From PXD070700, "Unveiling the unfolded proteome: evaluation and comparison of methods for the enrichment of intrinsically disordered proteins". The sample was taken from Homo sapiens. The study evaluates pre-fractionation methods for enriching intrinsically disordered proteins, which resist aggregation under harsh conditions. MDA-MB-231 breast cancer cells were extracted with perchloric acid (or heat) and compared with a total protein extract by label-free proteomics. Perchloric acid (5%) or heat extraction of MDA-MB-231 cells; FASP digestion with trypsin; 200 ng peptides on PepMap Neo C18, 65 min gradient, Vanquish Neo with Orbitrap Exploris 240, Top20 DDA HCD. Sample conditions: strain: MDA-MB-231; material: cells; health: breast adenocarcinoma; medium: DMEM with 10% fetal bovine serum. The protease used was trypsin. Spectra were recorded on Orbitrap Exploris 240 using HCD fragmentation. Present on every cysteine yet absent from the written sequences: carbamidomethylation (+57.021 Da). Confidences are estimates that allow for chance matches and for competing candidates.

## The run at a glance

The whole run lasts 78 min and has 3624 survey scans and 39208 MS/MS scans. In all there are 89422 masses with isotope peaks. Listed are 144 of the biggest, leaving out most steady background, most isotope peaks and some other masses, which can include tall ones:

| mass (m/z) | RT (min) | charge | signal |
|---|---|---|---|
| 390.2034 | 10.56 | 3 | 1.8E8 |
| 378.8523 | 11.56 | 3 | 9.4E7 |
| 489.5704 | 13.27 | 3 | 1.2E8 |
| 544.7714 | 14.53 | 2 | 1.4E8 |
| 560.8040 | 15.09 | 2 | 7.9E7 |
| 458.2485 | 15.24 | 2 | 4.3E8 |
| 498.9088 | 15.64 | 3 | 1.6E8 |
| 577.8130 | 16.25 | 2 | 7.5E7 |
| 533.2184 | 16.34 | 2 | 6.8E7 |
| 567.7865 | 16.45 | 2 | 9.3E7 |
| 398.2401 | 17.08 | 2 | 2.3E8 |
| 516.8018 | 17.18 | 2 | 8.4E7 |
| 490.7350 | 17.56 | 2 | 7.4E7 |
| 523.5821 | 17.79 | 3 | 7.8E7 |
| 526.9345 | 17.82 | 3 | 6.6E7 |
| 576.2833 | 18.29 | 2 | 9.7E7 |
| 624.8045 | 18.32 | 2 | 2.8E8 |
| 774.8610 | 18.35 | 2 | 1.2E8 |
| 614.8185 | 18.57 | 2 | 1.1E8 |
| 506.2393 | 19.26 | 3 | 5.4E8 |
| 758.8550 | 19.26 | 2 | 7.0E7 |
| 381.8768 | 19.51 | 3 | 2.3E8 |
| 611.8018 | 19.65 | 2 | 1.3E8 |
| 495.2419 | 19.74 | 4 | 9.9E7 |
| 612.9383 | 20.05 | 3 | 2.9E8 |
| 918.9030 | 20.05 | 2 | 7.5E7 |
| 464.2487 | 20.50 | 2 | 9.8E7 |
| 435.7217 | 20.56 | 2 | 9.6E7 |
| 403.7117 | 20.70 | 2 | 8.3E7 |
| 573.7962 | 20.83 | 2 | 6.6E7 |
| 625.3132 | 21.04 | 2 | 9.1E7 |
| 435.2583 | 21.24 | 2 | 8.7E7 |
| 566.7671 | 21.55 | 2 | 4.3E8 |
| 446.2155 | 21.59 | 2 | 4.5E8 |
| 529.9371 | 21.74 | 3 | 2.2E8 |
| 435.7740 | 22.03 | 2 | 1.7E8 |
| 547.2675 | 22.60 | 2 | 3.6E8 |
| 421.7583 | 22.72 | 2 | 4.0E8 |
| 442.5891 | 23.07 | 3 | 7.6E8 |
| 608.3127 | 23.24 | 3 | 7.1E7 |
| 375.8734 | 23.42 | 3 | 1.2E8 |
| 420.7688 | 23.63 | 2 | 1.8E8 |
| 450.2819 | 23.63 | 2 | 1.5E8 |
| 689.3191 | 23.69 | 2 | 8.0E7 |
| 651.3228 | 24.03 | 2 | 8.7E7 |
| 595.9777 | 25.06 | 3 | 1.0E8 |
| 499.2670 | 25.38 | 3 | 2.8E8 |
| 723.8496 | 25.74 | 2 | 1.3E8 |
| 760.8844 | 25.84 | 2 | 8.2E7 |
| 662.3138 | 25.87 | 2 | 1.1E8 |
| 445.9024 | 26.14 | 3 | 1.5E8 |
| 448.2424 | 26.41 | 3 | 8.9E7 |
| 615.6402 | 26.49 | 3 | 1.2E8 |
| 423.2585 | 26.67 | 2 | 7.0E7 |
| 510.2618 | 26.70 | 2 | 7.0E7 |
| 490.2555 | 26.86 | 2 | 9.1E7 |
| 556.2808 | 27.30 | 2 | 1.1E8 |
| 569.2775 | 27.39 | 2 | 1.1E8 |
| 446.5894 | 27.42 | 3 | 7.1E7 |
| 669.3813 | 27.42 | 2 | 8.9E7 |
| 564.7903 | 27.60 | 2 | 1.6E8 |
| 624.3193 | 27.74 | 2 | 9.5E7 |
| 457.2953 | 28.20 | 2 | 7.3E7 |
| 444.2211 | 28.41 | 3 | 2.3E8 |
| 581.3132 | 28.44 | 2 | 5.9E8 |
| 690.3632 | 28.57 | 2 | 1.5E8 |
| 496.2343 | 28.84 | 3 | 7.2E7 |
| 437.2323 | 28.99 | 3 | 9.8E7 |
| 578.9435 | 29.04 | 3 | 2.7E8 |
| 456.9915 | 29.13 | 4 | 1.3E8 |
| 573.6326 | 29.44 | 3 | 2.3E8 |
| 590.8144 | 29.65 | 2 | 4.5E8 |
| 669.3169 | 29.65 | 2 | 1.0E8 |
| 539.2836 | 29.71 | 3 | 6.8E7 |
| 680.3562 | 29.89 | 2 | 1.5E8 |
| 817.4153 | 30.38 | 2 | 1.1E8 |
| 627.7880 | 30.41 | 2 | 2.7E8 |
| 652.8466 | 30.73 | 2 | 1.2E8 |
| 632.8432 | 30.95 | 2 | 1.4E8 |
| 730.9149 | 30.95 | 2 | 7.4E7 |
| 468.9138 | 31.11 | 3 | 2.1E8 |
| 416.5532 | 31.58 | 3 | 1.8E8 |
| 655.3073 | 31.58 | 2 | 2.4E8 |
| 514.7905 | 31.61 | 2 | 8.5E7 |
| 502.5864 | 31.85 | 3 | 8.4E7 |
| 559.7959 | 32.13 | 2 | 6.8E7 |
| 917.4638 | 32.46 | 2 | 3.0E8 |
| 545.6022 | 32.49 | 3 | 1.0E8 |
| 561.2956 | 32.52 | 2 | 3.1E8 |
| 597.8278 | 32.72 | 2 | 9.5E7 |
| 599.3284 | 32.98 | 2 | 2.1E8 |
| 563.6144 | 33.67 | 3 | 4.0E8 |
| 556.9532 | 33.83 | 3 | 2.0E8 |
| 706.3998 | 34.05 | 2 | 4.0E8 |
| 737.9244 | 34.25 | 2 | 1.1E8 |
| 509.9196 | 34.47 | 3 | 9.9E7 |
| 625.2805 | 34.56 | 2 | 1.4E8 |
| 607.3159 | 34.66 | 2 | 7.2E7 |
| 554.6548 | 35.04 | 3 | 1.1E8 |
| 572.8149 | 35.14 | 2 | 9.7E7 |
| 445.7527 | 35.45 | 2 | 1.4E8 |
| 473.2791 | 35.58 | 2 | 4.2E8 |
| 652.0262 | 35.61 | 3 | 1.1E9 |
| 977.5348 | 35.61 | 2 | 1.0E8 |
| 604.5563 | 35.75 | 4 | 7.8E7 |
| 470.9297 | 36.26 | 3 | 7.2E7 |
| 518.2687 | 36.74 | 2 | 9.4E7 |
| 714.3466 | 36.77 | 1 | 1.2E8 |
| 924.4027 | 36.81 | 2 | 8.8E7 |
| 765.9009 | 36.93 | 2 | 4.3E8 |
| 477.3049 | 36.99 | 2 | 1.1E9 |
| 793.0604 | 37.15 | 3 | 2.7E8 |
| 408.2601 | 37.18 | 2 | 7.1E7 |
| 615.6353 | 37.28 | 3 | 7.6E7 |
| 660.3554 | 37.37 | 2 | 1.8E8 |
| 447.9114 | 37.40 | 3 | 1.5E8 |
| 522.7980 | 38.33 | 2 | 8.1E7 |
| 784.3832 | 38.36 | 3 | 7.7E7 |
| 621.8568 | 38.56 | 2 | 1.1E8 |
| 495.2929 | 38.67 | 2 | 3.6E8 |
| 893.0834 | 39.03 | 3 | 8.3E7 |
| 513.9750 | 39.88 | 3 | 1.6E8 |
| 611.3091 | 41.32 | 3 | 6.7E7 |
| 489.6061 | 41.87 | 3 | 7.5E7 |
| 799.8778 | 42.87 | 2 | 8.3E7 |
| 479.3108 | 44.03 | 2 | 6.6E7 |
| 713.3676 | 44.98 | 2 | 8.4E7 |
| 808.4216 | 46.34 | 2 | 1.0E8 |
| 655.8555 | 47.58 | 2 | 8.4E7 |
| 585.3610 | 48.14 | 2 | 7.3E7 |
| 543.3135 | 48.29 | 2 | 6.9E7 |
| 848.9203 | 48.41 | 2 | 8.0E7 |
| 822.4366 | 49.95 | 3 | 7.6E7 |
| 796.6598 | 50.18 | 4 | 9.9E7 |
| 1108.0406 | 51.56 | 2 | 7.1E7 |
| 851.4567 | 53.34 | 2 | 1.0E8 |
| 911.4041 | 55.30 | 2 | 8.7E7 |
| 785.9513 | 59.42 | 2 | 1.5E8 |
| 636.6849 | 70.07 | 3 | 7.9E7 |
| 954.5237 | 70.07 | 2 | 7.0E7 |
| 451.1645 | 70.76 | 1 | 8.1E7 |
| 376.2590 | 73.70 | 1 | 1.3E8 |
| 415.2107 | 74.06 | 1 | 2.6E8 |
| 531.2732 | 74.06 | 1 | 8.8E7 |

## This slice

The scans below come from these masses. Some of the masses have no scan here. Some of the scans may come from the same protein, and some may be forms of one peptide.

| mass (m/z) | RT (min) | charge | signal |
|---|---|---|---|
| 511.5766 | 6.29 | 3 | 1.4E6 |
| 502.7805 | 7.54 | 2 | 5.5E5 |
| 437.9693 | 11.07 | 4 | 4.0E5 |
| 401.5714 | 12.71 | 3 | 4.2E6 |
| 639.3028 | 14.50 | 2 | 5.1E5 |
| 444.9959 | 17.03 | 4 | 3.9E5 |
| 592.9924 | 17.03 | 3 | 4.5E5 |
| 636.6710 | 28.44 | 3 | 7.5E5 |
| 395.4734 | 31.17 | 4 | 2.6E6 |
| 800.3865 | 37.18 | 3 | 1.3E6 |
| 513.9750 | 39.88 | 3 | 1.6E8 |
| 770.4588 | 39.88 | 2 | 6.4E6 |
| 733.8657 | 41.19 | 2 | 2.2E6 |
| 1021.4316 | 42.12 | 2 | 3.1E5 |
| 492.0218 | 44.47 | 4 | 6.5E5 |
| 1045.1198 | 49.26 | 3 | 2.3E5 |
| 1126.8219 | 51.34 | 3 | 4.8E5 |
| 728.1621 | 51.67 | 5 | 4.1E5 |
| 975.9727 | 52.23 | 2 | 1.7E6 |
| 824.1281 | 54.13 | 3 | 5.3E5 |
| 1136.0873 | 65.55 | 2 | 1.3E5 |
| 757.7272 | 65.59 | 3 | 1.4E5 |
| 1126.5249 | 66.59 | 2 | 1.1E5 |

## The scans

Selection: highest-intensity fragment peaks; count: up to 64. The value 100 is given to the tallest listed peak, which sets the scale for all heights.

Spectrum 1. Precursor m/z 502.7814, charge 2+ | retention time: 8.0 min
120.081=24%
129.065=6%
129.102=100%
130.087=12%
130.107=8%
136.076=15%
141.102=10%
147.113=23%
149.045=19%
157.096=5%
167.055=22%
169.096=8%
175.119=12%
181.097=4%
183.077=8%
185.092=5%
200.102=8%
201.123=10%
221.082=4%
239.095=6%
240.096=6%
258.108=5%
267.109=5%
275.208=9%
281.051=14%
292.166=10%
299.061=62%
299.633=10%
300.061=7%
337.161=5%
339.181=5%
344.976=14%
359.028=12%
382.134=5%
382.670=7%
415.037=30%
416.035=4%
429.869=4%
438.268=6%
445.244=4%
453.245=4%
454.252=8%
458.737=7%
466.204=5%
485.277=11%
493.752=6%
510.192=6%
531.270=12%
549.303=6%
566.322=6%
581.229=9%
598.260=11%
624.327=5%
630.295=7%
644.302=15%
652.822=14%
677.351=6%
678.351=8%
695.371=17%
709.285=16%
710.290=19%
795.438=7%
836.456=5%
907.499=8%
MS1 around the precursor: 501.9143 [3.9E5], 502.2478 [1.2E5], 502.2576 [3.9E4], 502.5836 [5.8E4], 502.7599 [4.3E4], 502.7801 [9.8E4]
What it could be: none found
Some peaks fit a peptide that may have been co-isolated: AQHEDQVEQYKK, charge 3, m/z 501.58; its peaks: 147.113 = y_1 | 200.102 = b_2 | 275.208 = y_2 | 337.161 = b_3 | 438.268 = y_3 | 466.204 = b_4 | 581.229 = b_5 | 695.371 = y_5

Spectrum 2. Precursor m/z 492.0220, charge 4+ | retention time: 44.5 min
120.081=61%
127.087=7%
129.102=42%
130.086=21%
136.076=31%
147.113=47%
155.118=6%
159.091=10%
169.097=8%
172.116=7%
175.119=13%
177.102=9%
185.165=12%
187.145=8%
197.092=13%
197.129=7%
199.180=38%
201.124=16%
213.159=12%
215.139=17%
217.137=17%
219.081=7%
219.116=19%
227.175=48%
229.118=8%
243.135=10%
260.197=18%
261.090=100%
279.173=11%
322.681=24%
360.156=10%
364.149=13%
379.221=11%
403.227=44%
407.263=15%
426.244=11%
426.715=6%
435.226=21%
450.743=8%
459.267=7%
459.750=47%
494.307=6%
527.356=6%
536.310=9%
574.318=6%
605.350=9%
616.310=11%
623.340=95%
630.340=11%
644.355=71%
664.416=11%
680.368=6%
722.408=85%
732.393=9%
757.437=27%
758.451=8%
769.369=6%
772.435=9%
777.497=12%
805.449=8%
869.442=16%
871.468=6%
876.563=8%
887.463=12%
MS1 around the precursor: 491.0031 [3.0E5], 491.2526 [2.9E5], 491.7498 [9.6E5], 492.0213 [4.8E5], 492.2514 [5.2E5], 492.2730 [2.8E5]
What it could be:
1) MIKNEVDMQVLHLLGPK	0.90
From: Glutamine--tRNA ligase (QARS1, P47897)
Annotation: 129.102 = y_1-H2O | 130.086 = y_1-NH3 | 147.113 = y_1 | 217.137 = a_2 | 379.221 = y_10 3+ | 494.307 = y_9-NH3 2+ | 527.356 = y_5 | 574.318 = y_15 3+ | 616.310 = b_5 | 664.416 = y_6 | 777.497 = y_7 | 876.563 = y_8

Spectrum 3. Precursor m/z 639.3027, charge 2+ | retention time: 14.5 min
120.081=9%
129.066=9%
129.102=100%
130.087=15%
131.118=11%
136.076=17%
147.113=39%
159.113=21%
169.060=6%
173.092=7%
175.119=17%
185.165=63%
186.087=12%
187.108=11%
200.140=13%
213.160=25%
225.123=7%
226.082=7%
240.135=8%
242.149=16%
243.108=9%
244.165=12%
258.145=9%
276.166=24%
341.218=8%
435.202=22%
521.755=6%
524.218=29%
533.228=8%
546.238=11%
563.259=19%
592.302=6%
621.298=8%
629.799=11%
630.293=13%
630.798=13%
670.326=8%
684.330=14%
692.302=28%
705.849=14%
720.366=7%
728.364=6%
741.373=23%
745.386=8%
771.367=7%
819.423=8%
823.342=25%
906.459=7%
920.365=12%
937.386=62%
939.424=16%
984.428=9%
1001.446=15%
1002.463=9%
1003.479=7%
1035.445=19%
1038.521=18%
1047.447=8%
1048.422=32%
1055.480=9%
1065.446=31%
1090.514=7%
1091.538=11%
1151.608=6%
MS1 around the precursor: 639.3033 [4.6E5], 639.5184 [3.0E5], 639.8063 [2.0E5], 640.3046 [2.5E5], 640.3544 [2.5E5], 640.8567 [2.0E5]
What it could be:
1) VLQNMEQCQK	0.99
From: Protein SAAL1 (SAAL1, Q96ER3)
Annotation: 129.102 = y_1-H2O | 130.087 = y_1-NH3 | 147.113 = y_1 | 185.165 = a_2 | 213.160 = b_2 | 242.149 = internal-LQ | 243.108 = internal-QN | 258.145 = y_2-NH3 | 341.218 = b_3 | 435.202 = y_3 | 524.218 = y_8-H2O 2+ | 533.228 = y_8 2+ | 546.238 = y_4-NH3 | 563.259 = y_4 | 630.293 = parent-H2O 2+ | 630.798 = parent-H2O 2+ isotope | 692.302 = y_5 | 823.342 = y_6 | 920.365 = y_7-NH3 | 937.386 = y_7 | 1048.422 = y_8-NH3 | 1065.446 = y_8

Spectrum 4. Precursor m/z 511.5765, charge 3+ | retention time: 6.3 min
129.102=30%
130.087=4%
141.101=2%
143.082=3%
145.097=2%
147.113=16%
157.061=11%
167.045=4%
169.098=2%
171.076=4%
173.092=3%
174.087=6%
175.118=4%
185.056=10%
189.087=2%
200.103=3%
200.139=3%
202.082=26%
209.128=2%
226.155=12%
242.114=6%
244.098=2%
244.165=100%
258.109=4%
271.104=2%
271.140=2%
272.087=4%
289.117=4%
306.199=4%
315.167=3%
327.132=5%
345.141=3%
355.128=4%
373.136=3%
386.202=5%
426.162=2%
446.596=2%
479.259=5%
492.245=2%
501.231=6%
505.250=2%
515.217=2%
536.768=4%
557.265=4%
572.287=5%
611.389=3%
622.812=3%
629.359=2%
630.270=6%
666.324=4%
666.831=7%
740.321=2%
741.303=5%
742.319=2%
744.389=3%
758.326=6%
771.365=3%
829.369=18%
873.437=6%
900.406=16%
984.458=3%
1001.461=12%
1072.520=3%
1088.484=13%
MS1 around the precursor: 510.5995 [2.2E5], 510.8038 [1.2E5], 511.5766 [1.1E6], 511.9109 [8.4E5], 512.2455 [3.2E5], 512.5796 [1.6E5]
What it could be:
1) SNSTAAQEDAKADPK	0.99
From: Zinc finger protein 185 (ZNF185, O15231)
Annotation: 129.102 = y_1-H2O | 130.087 = y_1-NH3 | 143.082 = internal-AA | 145.097 = internal-TA-CO | 147.113 = y_1 | 171.076 = internal-ST-H2O | 173.092 = internal-TA | 174.087 = a_2 | 185.056 = b_2-NH3 | 189.087 = internal-ST | 200.103 = internal-AQ | 200.139 = internal-AK | 202.082 = b_2 | 226.155 = y_2-H2O | 244.165 = y_2 | 258.109 = internal-QE | 271.104 = b_3-H2O | 271.140 = internal-AAQ | 272.087 = b_3-NH3 | 289.117 = b_3 | 315.167 = internal-DAK | 373.136 = b_4-NH3 | 386.202 = internal-DAKA | 492.245 = y_9-H2O 2+ | 515.217 = b_6-NH3 | 536.768 = y_10 2+ | 572.287 = y_11 2+ | 622.812 = y_12 2+ | 629.359 = y_6 | 666.324 = y_13 2+ | 666.831 = y_13 2+ isotope | 744.389 = y_7 | 873.437 = y_8 | 984.458 = y_9-NH3 | 1072.520 = y_10

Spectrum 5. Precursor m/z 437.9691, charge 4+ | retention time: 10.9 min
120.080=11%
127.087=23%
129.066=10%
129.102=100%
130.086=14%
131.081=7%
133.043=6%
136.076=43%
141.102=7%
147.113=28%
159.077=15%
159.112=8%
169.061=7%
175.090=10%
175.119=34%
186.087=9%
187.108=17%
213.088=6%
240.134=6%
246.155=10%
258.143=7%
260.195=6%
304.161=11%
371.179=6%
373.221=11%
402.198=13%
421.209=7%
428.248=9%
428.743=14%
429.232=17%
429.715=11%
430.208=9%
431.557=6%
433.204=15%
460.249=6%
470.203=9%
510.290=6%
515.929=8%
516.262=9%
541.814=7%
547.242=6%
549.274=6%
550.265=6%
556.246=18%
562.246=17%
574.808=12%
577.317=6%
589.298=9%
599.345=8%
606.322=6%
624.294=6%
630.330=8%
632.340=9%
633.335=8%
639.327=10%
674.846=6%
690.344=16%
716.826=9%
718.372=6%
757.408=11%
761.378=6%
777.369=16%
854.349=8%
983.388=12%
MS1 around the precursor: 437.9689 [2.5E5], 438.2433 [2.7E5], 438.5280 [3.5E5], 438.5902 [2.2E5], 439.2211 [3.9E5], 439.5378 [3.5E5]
What it could be:
1) GQQSAEEENFKKPTR	0.99
From: Mortality factor 4-like protein 2 (MORF4L2, Q15014)
Annotation: 120.080 = Imm-F | 169.061 = b_2-NH3 | 175.119 = y_1 | 186.087 = b_2 | 373.221 = y_3 | 510.290 = y_8 2+ | 574.808 = y_9 2+ | 630.330 = y_10-H2O 2+ | 639.327 = y_10 2+ | 674.846 = y_11 2+ | 718.372 = y_12 2+

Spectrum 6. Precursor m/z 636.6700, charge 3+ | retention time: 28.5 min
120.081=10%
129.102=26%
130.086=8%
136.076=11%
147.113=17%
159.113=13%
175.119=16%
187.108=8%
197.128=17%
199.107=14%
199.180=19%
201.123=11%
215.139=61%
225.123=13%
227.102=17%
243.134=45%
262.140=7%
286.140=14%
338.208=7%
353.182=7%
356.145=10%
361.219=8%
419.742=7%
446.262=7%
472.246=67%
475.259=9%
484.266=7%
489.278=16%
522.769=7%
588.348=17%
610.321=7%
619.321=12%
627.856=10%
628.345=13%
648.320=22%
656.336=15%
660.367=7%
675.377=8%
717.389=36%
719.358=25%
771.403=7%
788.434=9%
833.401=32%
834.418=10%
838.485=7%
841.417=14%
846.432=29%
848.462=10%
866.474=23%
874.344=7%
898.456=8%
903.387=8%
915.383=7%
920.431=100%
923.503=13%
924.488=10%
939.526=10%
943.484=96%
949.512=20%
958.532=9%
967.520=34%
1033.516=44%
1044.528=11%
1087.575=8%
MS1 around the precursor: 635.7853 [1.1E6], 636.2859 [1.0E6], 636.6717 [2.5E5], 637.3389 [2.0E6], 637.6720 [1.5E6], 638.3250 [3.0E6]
What it could be:
1) EIFLQELISNASDALDK selected as M+2	0.98
From: Putative heat shock protein HSP 90-beta-3 (HSP90AB3P, Q58FF7) (or a close relative)
Annotation: 120.081 = Imm-F | 129.102 = y_1-H2O | 130.086 = y_1-NH3 | 147.113 = y_1 | 215.139 = a_2 | 225.123 = b_2-H2O | 243.134 = b_2 | 262.140 = y_2 | 446.262 = y_4 | 648.320 = y_6 | 719.358 = y_7 | 833.401 = y_8 | 920.431 = y_9 | 1033.516 = y_10

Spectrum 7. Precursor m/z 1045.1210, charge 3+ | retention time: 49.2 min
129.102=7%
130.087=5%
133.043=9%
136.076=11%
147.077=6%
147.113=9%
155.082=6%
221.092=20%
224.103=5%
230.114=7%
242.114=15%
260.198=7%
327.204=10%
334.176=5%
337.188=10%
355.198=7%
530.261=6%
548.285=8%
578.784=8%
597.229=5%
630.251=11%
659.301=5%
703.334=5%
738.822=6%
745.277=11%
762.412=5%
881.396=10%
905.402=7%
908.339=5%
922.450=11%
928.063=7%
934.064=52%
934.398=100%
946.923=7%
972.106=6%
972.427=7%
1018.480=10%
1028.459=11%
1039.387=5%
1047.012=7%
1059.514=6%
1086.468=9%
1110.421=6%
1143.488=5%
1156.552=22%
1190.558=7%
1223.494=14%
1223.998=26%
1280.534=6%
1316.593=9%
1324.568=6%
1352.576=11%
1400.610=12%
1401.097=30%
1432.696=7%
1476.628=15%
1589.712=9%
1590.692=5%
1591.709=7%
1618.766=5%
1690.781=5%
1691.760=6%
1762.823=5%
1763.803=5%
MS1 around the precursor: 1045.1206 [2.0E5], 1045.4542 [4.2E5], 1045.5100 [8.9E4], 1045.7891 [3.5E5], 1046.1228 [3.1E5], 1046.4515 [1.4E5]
What it could be:
1) YGIPGSICDDYMATLCCPHCTLCQIK	0.99
From: Placenta-specific gene 8 protein (PLAC8, Q9NZF1)
Annotation: 129.102 = y_1-H2O | 130.087 = y_1-NH3 | 133.043 = Imm-C(cam) | 136.076 = Imm-Y | 147.113 = y_1 | 221.092 = b_2 | 224.103 = internal-PGS-H2O | 242.114 = internal-PGS | 260.198 = y_2 | 334.176 = b_3 | 355.198 = internal-IPGS | 530.261 = y_8 2+ | 548.285 = y_4 | 578.784 = y_9 2+ | 738.822 = y_11 2+ | 762.412 = y_6 | 881.396 = y_14 2+ | 922.450 = y_7 | 934.064 = y_23 3+ | 934.398 = y_23 3+ isotope | 946.923 = y_15 2+ | 1028.459 = y_16 2+ | 1059.514 = y_8 | 1143.488 = y_18 2+ | 1156.552 = y_9 | 1223.494 = y_19 2+ | 1223.998 = y_19 2+ isotope | 1316.593 = y_10 | 1400.610 = y_23 2+ | 1476.628 = y_11 | 1589.712 = y_12 | 1690.781 = y_13

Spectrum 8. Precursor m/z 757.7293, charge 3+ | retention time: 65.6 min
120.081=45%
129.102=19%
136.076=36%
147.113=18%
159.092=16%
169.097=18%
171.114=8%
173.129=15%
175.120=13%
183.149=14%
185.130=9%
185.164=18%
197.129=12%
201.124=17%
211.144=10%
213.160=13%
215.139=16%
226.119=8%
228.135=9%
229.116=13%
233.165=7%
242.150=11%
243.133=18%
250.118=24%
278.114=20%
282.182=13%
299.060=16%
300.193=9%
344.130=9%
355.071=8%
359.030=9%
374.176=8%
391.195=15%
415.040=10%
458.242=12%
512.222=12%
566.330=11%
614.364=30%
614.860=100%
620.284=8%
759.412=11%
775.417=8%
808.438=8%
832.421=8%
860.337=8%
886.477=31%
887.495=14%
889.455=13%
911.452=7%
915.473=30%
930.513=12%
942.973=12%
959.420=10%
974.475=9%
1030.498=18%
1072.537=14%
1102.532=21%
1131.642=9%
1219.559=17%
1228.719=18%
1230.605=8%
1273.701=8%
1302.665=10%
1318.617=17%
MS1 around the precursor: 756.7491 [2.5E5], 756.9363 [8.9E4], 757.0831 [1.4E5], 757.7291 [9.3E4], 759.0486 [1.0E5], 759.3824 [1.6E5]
What it could be:
1) ELMMGVLGPLSIDPNMLNAQK	0.90
From: Microtubule-actin cross-linking factor 1, isoforms 1/2/3/4/5 (MACF1, Q9UPN3)
Annotation: 129.102 = y_1-H2O | 147.113 = y_1 | 215.139 = a_2 | 243.133 = b_2 | 374.176 = b_3 | 458.242 = y_8 2+ | 915.473 = y_8 | 1030.498 = y_9 | 1230.605 = y_11

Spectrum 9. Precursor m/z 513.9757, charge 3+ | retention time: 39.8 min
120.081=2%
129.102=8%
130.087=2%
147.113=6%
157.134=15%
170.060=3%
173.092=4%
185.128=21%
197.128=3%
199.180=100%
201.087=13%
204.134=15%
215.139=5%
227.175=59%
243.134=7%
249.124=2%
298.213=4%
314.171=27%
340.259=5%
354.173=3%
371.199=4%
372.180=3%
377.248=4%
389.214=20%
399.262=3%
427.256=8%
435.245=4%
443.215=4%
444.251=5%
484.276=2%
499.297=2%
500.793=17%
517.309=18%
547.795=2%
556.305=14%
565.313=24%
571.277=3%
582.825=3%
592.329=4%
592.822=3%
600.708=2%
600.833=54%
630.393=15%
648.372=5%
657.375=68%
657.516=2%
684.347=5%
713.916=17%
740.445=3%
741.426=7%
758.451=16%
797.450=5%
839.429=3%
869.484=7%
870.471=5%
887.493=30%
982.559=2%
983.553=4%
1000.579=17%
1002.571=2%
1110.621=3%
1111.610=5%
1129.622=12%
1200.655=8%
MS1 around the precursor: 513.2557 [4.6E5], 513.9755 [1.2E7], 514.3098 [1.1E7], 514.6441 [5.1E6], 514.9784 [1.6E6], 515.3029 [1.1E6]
What it could be:
1) ILLAELEQLKGQGK	0.99
From: Vimentin (VIM, P08670)
Annotation: 129.102 = y_1-H2O | 130.087 = y_1-NH3 | 147.113 = y_1 | 157.134 = internal-LA-CO | 173.092 = internal-AE-CO | 185.128 = internal-LA | 199.180 = a_2 | 201.087 = internal-AE | 204.134 = y_2 | 215.139 = internal-EL-CO | 227.175 = b_2 | 243.134 = internal-EL | 298.213 = internal-LLA | 314.171 = internal-LAE | 340.259 = b_3 | 389.214 = y_4 | 427.256 = internal-LLAE | 435.245 = y_8-H2O 2+ | 443.215 = internal-AELE | 444.251 = y_8 2+ | 484.276 = internal-LEQL | 500.793 = y_9 2+ | 517.309 = y_5 | 556.305 = y_10-H2O 2+ | 565.313 = y_10 2+ | 600.833 = y_11 2+ | 630.393 = y_6 | 648.372 = y_12-H2O 2+ | 657.375 = y_12 2+ | 713.916 = y_13 2+ | 741.426 = y_7-NH3 | 758.451 = y_7 | 869.484 = y_8-H2O | 870.471 = y_8-NH3 | 887.493 = y_8 | 982.559 = y_9-H2O | 983.553 = y_9-NH3 | 1000.579 = y_9 | 1111.610 = y_10-H2O | 1129.622 = y_10 | 1200.655 = y_11

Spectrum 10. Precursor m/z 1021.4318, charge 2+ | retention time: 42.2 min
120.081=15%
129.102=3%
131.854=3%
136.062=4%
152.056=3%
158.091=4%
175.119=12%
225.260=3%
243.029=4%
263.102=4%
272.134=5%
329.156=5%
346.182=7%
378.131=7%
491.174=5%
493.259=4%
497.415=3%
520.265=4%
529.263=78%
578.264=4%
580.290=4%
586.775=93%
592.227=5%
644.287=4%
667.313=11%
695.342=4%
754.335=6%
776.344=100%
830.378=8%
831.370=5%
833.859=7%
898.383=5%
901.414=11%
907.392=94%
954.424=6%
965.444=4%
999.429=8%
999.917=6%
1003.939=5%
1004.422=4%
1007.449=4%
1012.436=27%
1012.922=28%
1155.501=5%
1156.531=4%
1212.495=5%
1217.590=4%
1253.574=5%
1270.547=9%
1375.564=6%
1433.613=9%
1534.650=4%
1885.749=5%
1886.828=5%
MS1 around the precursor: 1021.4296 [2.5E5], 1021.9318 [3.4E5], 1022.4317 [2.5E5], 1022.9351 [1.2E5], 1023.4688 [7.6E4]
What it could be:
1) [Acetyl]-ADFDTYDDRAYSSFGGGR	0.99
From: Eukaryotic translation initiation factor 4H (EIF4H, Q15056)
Annotation: 120.081 = Imm-F | 158.091 = y_1-NH3 | 175.119 = y_1 | 263.102 = internal-DF | 272.134 = y_3-NH3 | 329.156 = y_4-NH3 | 346.182 = y_4 | 378.131 = internal-DFD | 491.174 = b_4 | 493.259 = y_5 | 520.265 = y_10-H2O 2+ | 529.263 = y_10 2+ | 578.264 = y_11-NH3 2+ | 580.290 = y_6 | 586.775 = y_11 2+ | 592.227 = b_5 | 644.287 = y_12 2+ | 667.313 = y_7 | 776.344 = y_14 2+ | 830.378 = y_8 | 833.859 = y_15 2+ | 898.383 = y_16-H2O 2+ | 901.414 = y_9 | 907.392 = y_16 2+ | 1012.436 = parent-H2O 2+ | 1012.922 = parent-NH3 2+ | 1155.501 = y_11-NH3 | 1212.495 = b_10 | 1270.547 = y_12-NH3 | 1375.564 = b_11 | 1433.613 = y_13-NH3 | 1534.650 = y_14-NH3

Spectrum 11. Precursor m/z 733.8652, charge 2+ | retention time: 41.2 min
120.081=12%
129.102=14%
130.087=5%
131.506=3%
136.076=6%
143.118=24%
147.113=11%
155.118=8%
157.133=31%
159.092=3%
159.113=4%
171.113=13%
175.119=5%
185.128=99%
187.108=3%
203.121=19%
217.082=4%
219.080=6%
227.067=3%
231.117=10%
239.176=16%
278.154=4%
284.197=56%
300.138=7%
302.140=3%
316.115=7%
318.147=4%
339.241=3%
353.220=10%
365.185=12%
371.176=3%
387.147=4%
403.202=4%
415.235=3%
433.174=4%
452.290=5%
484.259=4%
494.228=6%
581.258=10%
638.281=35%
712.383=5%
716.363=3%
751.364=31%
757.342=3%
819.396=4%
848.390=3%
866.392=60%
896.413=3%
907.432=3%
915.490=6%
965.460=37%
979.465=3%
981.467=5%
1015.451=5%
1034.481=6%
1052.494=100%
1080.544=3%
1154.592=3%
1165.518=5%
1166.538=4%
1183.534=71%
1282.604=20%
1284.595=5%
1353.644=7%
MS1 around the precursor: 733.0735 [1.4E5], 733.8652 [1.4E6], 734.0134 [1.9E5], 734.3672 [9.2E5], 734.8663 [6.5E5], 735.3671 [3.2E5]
What it could be: not identified

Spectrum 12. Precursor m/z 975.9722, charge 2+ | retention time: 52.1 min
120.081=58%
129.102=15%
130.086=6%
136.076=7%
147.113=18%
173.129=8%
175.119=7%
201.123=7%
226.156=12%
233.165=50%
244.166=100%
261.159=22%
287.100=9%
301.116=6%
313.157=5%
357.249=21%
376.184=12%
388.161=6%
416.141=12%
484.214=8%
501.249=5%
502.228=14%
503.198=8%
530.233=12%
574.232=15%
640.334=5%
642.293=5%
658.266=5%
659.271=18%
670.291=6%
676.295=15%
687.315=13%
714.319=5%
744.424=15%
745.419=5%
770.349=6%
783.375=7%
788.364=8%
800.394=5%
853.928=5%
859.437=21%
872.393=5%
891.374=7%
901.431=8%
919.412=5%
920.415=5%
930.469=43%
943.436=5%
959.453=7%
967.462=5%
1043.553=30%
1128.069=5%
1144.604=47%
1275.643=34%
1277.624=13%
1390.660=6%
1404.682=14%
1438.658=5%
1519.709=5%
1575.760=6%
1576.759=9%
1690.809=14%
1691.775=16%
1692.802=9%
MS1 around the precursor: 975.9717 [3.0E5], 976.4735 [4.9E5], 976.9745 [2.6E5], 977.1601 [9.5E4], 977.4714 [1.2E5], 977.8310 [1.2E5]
What it could be:
1) FLDGNEMTLADCNLLPK	0.99
From: Chloride intracellular channel protein 4 (CLIC4, Q9Y696)
Annotation: 120.081 = Imm-F | 129.102 = y_1-H2O | 130.086 = y_1-NH3 | 147.113 = y_1 | 226.156 = y_2-H2O | 233.165 = a_2 | 244.166 = y_2 | 261.159 = b_2 | 287.100 = internal-DGN | 301.116 = internal-GNE | 357.249 = y_3 | 376.184 = b_3 | 416.141 = internal-DGNE | 501.249 = internal-CNLL | 659.271 = b_6-NH3 | 676.295 = b_6 | 859.437 = y_7 | 930.469 = y_8 | 967.462 = parent-NH3 2+ | 1043.553 = y_9 | 1144.604 = y_10 | 1275.643 = y_11 | 1404.682 = y_12 | 1575.760 = y_14 | 1576.759 = y_14 isotope

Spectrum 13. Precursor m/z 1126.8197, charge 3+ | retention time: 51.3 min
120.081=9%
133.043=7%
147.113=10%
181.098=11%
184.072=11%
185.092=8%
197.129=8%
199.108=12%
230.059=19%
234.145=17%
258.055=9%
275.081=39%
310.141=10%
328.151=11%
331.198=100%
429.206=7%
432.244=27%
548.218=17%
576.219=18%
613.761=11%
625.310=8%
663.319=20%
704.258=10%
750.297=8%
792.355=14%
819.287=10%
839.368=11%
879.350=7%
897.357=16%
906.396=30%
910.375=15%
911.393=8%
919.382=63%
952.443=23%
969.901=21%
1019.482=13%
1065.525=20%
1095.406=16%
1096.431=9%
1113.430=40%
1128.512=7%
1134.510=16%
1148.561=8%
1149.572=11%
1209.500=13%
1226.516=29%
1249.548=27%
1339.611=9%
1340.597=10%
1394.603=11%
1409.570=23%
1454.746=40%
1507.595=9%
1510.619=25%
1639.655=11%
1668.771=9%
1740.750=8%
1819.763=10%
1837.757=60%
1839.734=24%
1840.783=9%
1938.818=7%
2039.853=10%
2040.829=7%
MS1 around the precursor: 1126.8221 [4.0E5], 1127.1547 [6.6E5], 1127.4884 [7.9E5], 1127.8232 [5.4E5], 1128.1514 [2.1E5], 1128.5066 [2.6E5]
What it could be:
1) CNPGFSSFSEIITTPTETCDDINECATPSK	0.99
From: Adhesion G protein-coupled receptor E5 (ADGRE5, P48960)
Annotation: 120.081 = Imm-F | 133.043 = a_1 | 147.113 = y_1 | 181.098 = internal-TP-H2O | 185.092 = internal-PS | 199.108 = internal-TP | 234.145 = y_2 | 258.055 = b_2-NH3 | 275.081 = b_2 | 310.141 = internal-PTE-H2O | 328.151 = internal-PTE | 331.198 = y_3 | 432.244 = y_4 | 576.219 = b_5 | 663.319 = y_6 | 704.258 = internal-PTETCD | 792.355 = y_7 | 879.350 = b_8-H2O | 897.357 = b_8 | 906.396 = y_8 | 910.375 = y_16-H2O 2+ | 919.382 = y_16 2+ | 969.901 = y_17 2+ | 1019.482 = y_9 | 1113.430 = b_10 | 1134.510 = y_10 | 1209.500 = b_11-NH3 | 1226.516 = b_11 | 1249.548 = y_11 | 1339.611 = b_12 | 1409.570 = y_12 | 1510.619 = y_13 | 1639.655 = y_14 | 1819.763 = y_16-H2O | 1837.757 = y_16 | 1938.818 = y_17 | 2039.853 = y_18

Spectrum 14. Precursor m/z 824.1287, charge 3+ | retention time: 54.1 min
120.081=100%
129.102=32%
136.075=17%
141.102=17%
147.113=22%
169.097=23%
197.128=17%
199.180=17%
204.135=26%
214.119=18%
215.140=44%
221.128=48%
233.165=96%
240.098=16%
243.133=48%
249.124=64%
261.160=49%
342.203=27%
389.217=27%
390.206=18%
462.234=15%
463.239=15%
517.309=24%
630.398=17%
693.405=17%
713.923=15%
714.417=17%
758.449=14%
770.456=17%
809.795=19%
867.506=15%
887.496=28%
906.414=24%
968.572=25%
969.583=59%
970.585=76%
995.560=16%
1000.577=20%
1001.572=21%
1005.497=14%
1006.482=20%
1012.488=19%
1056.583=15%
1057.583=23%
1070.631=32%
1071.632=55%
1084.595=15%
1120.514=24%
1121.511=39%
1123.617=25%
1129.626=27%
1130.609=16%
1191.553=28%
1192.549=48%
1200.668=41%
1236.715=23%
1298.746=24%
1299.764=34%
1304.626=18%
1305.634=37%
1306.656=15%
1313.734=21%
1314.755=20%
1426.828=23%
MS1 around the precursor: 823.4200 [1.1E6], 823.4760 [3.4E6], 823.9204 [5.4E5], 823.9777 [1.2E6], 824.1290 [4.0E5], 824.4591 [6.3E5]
Against scan 9, this peptide measures about 930.46 Da heavier. Shared peaks include scan 9's y_5, y_6, y_7, y_8, y_9, y_10, y_11 and y_13 2+.
What it could be:
1) FLEQQNK[Carbamyl]ILLAELEQLKGQGK	0.90
From: Vimentin (VIM, P08670)
Annotation: 120.081 = Imm-F | 129.102 = y_1-H2O | 147.113 = y_1 | 204.135 = y_2 | 233.165 = a_2 | 261.160 = b_2 | 389.217 = y_4 | 390.206 = b_3 | 517.309 = y_5 | 630.398 = y_6 | 713.923 = y_13 2+ | 758.449 = y_7 | 770.456 = y_14 2+ | 887.496 = y_8 | 1000.577 = y_9 | 1001.572 = y_9 isotope | 1129.626 = y_10 | 1200.668 = y_11 | 1313.734 = y_12 | 1426.828 = y_13

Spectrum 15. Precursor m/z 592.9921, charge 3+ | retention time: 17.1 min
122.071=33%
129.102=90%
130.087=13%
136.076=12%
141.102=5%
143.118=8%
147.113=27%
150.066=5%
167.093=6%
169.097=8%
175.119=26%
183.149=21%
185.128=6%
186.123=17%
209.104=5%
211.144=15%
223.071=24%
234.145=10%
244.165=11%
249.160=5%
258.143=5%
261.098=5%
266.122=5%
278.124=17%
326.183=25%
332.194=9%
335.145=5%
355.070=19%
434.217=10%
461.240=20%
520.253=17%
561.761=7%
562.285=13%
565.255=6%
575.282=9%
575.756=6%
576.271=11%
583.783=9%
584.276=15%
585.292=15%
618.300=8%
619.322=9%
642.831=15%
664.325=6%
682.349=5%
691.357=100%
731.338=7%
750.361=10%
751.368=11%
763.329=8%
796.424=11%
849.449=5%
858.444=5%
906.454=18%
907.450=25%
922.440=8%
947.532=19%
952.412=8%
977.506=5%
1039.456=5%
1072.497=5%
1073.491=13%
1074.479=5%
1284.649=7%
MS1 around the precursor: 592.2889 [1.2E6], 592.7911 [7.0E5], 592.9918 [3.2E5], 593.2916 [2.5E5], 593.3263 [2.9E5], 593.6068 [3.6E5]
What it could be:
1) GKPLPPGEEERNNVLK	0.90
From: Zinc finger protein 185 (ZNF185, O15231)
Annotation: 129.102 = y_1-H2O | 130.087 = y_1-NH3 | 147.113 = y_1 | 169.097 = b_2-NH3 | 186.123 = b_2 | 642.831 = y_11 2+ | 682.349 = y_12-H2O 2+ | 691.357 = y_12 2+ | 796.424 = y_14 2+ | 1284.649 = y_11

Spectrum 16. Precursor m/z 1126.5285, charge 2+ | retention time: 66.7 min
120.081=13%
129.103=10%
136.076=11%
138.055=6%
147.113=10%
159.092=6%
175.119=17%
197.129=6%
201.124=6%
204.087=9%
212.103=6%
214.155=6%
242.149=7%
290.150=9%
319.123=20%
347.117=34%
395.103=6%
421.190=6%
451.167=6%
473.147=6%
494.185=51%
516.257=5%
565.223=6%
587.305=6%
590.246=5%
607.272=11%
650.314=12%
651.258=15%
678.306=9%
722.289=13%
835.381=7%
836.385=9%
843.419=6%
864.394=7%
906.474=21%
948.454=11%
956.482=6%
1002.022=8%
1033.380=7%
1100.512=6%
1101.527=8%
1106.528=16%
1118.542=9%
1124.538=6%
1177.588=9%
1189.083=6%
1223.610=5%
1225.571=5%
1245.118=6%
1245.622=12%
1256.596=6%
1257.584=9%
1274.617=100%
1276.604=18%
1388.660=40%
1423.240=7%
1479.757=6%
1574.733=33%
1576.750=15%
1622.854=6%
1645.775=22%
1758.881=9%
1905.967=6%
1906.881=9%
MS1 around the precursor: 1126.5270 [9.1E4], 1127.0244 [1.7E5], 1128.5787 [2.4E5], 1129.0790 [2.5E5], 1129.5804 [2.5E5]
What it could be:
1) CWFLAWNPAGTLLASCGGDR	0.99
From: Probable cytosolic iron-sulfur protein assembly protein CIAO1 (CIAO1, O76071)
Annotation: 120.081 = Imm-F | 159.092 = Imm-W | 175.119 = y_1 | 212.103 = internal-NP | 290.150 = y_2 | 319.123 = a_2 | 347.117 = b_2 | 494.185 = b_3 | 516.257 = y_10-H2O 2+ | 607.272 = b_4 | 650.314 = a_5 | 651.258 = y_6 | 678.306 = b_5 | 722.289 = y_7 | 835.381 = y_8 | 864.394 = b_6 | 948.454 = y_9 | 1106.528 = y_11 | 1256.596 = y_13-H2O | 1257.584 = y_13-NH3 | 1274.617 = y_13 | 1388.660 = y_14 | 1574.733 = y_15 | 1645.775 = y_16 | 1758.881 = y_17

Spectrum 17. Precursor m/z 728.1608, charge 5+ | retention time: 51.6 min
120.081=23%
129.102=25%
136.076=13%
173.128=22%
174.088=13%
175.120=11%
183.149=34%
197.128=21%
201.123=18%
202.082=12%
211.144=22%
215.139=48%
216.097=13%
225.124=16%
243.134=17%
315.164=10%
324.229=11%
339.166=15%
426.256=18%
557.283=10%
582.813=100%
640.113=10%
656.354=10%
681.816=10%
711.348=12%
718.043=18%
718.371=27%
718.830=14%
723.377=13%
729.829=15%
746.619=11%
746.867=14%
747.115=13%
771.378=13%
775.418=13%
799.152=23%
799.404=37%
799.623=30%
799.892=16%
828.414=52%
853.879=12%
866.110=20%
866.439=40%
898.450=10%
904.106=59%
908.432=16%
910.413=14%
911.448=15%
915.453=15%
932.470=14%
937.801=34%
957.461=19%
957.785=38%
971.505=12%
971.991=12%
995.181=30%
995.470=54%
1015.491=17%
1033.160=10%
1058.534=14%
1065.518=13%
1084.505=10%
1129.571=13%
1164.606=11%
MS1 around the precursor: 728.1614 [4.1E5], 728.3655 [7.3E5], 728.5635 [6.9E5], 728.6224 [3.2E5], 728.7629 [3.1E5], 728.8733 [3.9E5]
What it could be:
1) ELNSPILFAFSHLESSDGEAGRDPPAKDVMPGPR	0.90
From: Adhesion G protein-coupled receptor E5 (ADGRE5, P48960)
Annotation: 120.081 = Imm-F | 175.120 = y_1 | 215.139 = a_2 | 225.124 = b_2-H2O | 243.134 = b_2 | 315.164 = internal-LNS | 324.229 = internal-PIL | 339.166 = b_3-H2O | 557.283 = y_5 | 582.813 = y_11 2+ | 656.354 = y_6 | 718.371 = y_13 2+ | 771.378 = y_7 | 866.439 = y_17-H2O 2+ | 908.432 = y_26 3+ | 957.461 = y_27 3+ | 1084.505 = y_21 2+ | 1164.606 = y_11

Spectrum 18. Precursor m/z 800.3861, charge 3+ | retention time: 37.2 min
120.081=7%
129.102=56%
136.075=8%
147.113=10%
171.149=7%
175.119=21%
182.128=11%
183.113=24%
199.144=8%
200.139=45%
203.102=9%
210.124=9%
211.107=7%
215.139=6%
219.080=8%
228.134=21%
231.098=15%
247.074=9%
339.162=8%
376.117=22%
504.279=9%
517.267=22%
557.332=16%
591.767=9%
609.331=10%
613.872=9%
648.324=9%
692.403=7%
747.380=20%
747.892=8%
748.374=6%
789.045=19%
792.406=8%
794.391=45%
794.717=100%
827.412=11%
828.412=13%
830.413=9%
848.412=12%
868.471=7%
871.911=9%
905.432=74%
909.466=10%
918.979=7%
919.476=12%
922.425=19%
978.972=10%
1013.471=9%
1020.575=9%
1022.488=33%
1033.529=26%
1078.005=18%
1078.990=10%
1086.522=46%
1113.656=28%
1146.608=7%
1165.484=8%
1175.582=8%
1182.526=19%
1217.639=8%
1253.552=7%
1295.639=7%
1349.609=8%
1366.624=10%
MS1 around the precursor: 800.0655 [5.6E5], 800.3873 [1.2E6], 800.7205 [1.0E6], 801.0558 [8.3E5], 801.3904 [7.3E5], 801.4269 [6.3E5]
What it could be:
1) QVQSLTCEVDALKGTNESLER with a sodium ion in place of a proton (+21.982 Da) (unlocalised)	0.90
From: Vimentin (VIM, P08670)
Annotation: 175.119 = y_1 | 200.139 = a_2 | 210.124 = b_2-H2O | 211.107 = b_2-NH3 | 215.139 = internal-LT | 228.134 = b_2 | 339.162 = b_3-NH3 | 504.279 = y_4 | 517.267 = y_9 2+ | 609.331 = y_11 2+ | 794.391 = parent-H2O 3+ | 794.717 = parent-NH3 3+ | 830.413 = y_7-H2O | 848.412 = y_7 | 871.911 = y_15 2+ | 905.432 = y_8 | 922.425 = y_16 2+ | 978.972 = y_17 2+ | 1013.471 = y_18-H2O 2+ | 1022.488 = y_18 2+ | 1033.529 = y_9 | 1078.005 = y_19-NH3 2+ | 1086.522 = y_19 2+ | 1146.608 = y_10 | 1165.484 = b_10-NH3 | 1182.526 = b_10 | 1217.639 = y_11 | 1253.552 = b_11 | 1349.609 = b_12-NH3 | 1366.624 = b_12

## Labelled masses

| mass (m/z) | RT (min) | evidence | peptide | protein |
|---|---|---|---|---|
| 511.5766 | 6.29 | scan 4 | SNSTAAQEDAKADPK | ZNF185 |
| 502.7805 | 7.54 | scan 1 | not assigned | - |
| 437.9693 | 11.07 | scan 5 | GQQSAEEENFKKPTR | MORF4L2 |
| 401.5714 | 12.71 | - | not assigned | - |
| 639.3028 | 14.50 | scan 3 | VLQNMEQCQK | SAAL1 |
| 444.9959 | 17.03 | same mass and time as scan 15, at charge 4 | GKPLPPGEEERNNVLK | ZNF185 |
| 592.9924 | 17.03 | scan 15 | GKPLPPGEEERNNVLK | ZNF185 |
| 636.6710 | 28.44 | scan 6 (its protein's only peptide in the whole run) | EIFLQELISNASDALDK selected as M+2 | HSP90AB3P (or a close relative) (rests on one peptide) |
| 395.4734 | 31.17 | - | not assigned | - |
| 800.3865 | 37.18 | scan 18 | QVQSLTCEVDALKGTNESLER, carrying a sodium ion in place of a proton (+21.982 Da) at an undetermined site | VIM |
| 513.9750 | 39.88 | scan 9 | ILLAELEQLKGQGK | VIM |
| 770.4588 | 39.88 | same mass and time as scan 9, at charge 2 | ILLAELEQLKGQGK | VIM |
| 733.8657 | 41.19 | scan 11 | not assigned | - |
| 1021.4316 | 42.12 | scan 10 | [Acetyl]-ADFDTYDDRAYSSFGGGR | EIF4H |
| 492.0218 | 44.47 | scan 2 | MIKNEVDMQVLHLLGPK | QARS1 |
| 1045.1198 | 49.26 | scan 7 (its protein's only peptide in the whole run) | YGIPGSICDDYMATLCCPHCTLCQIK | PLAC8 (rests on one peptide) |
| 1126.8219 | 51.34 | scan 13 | CNPGFSSFSEIITTPTETCDDINECATPSK | ADGRE5 |
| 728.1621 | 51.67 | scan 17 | ELNSPILFAFSHLESSDGEAGRDPPAKDVMPGPR | ADGRE5 |
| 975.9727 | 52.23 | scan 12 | FLDGNEMTLADCNLLPK | CLIC4 |
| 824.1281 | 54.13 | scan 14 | FLEQQNK[Carbamyl]ILLAELEQLKGQGK | VIM |
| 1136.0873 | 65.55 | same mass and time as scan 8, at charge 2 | ELMMGVLGPLSIDPNMLNAQK | MACF1 |
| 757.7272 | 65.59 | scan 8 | ELMMGVLGPLSIDPNMLNAQK | MACF1 |
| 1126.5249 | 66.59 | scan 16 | CWFLAWNPAGTLLASCGGDR | CIAO1 |

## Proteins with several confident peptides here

- Scans 4 and 15: 2 peptides of Zinc finger protein 185 (ZNF185, O15231). These scans cover residues 12-27 and 388-402 of its 689 residues.
- Scans 9, 14 and 18: 3 peptides of Vimentin (VIM, P08670). These scans cover residues 123-143 and 322-342 of its 466 residues.
- Scans 13 and 17: 2 peptides of Adhesion G protein-coupled receptor E5 (ADGRE5, P48960). These scans cover residues 44-73 and 457-490 of its 835 residues.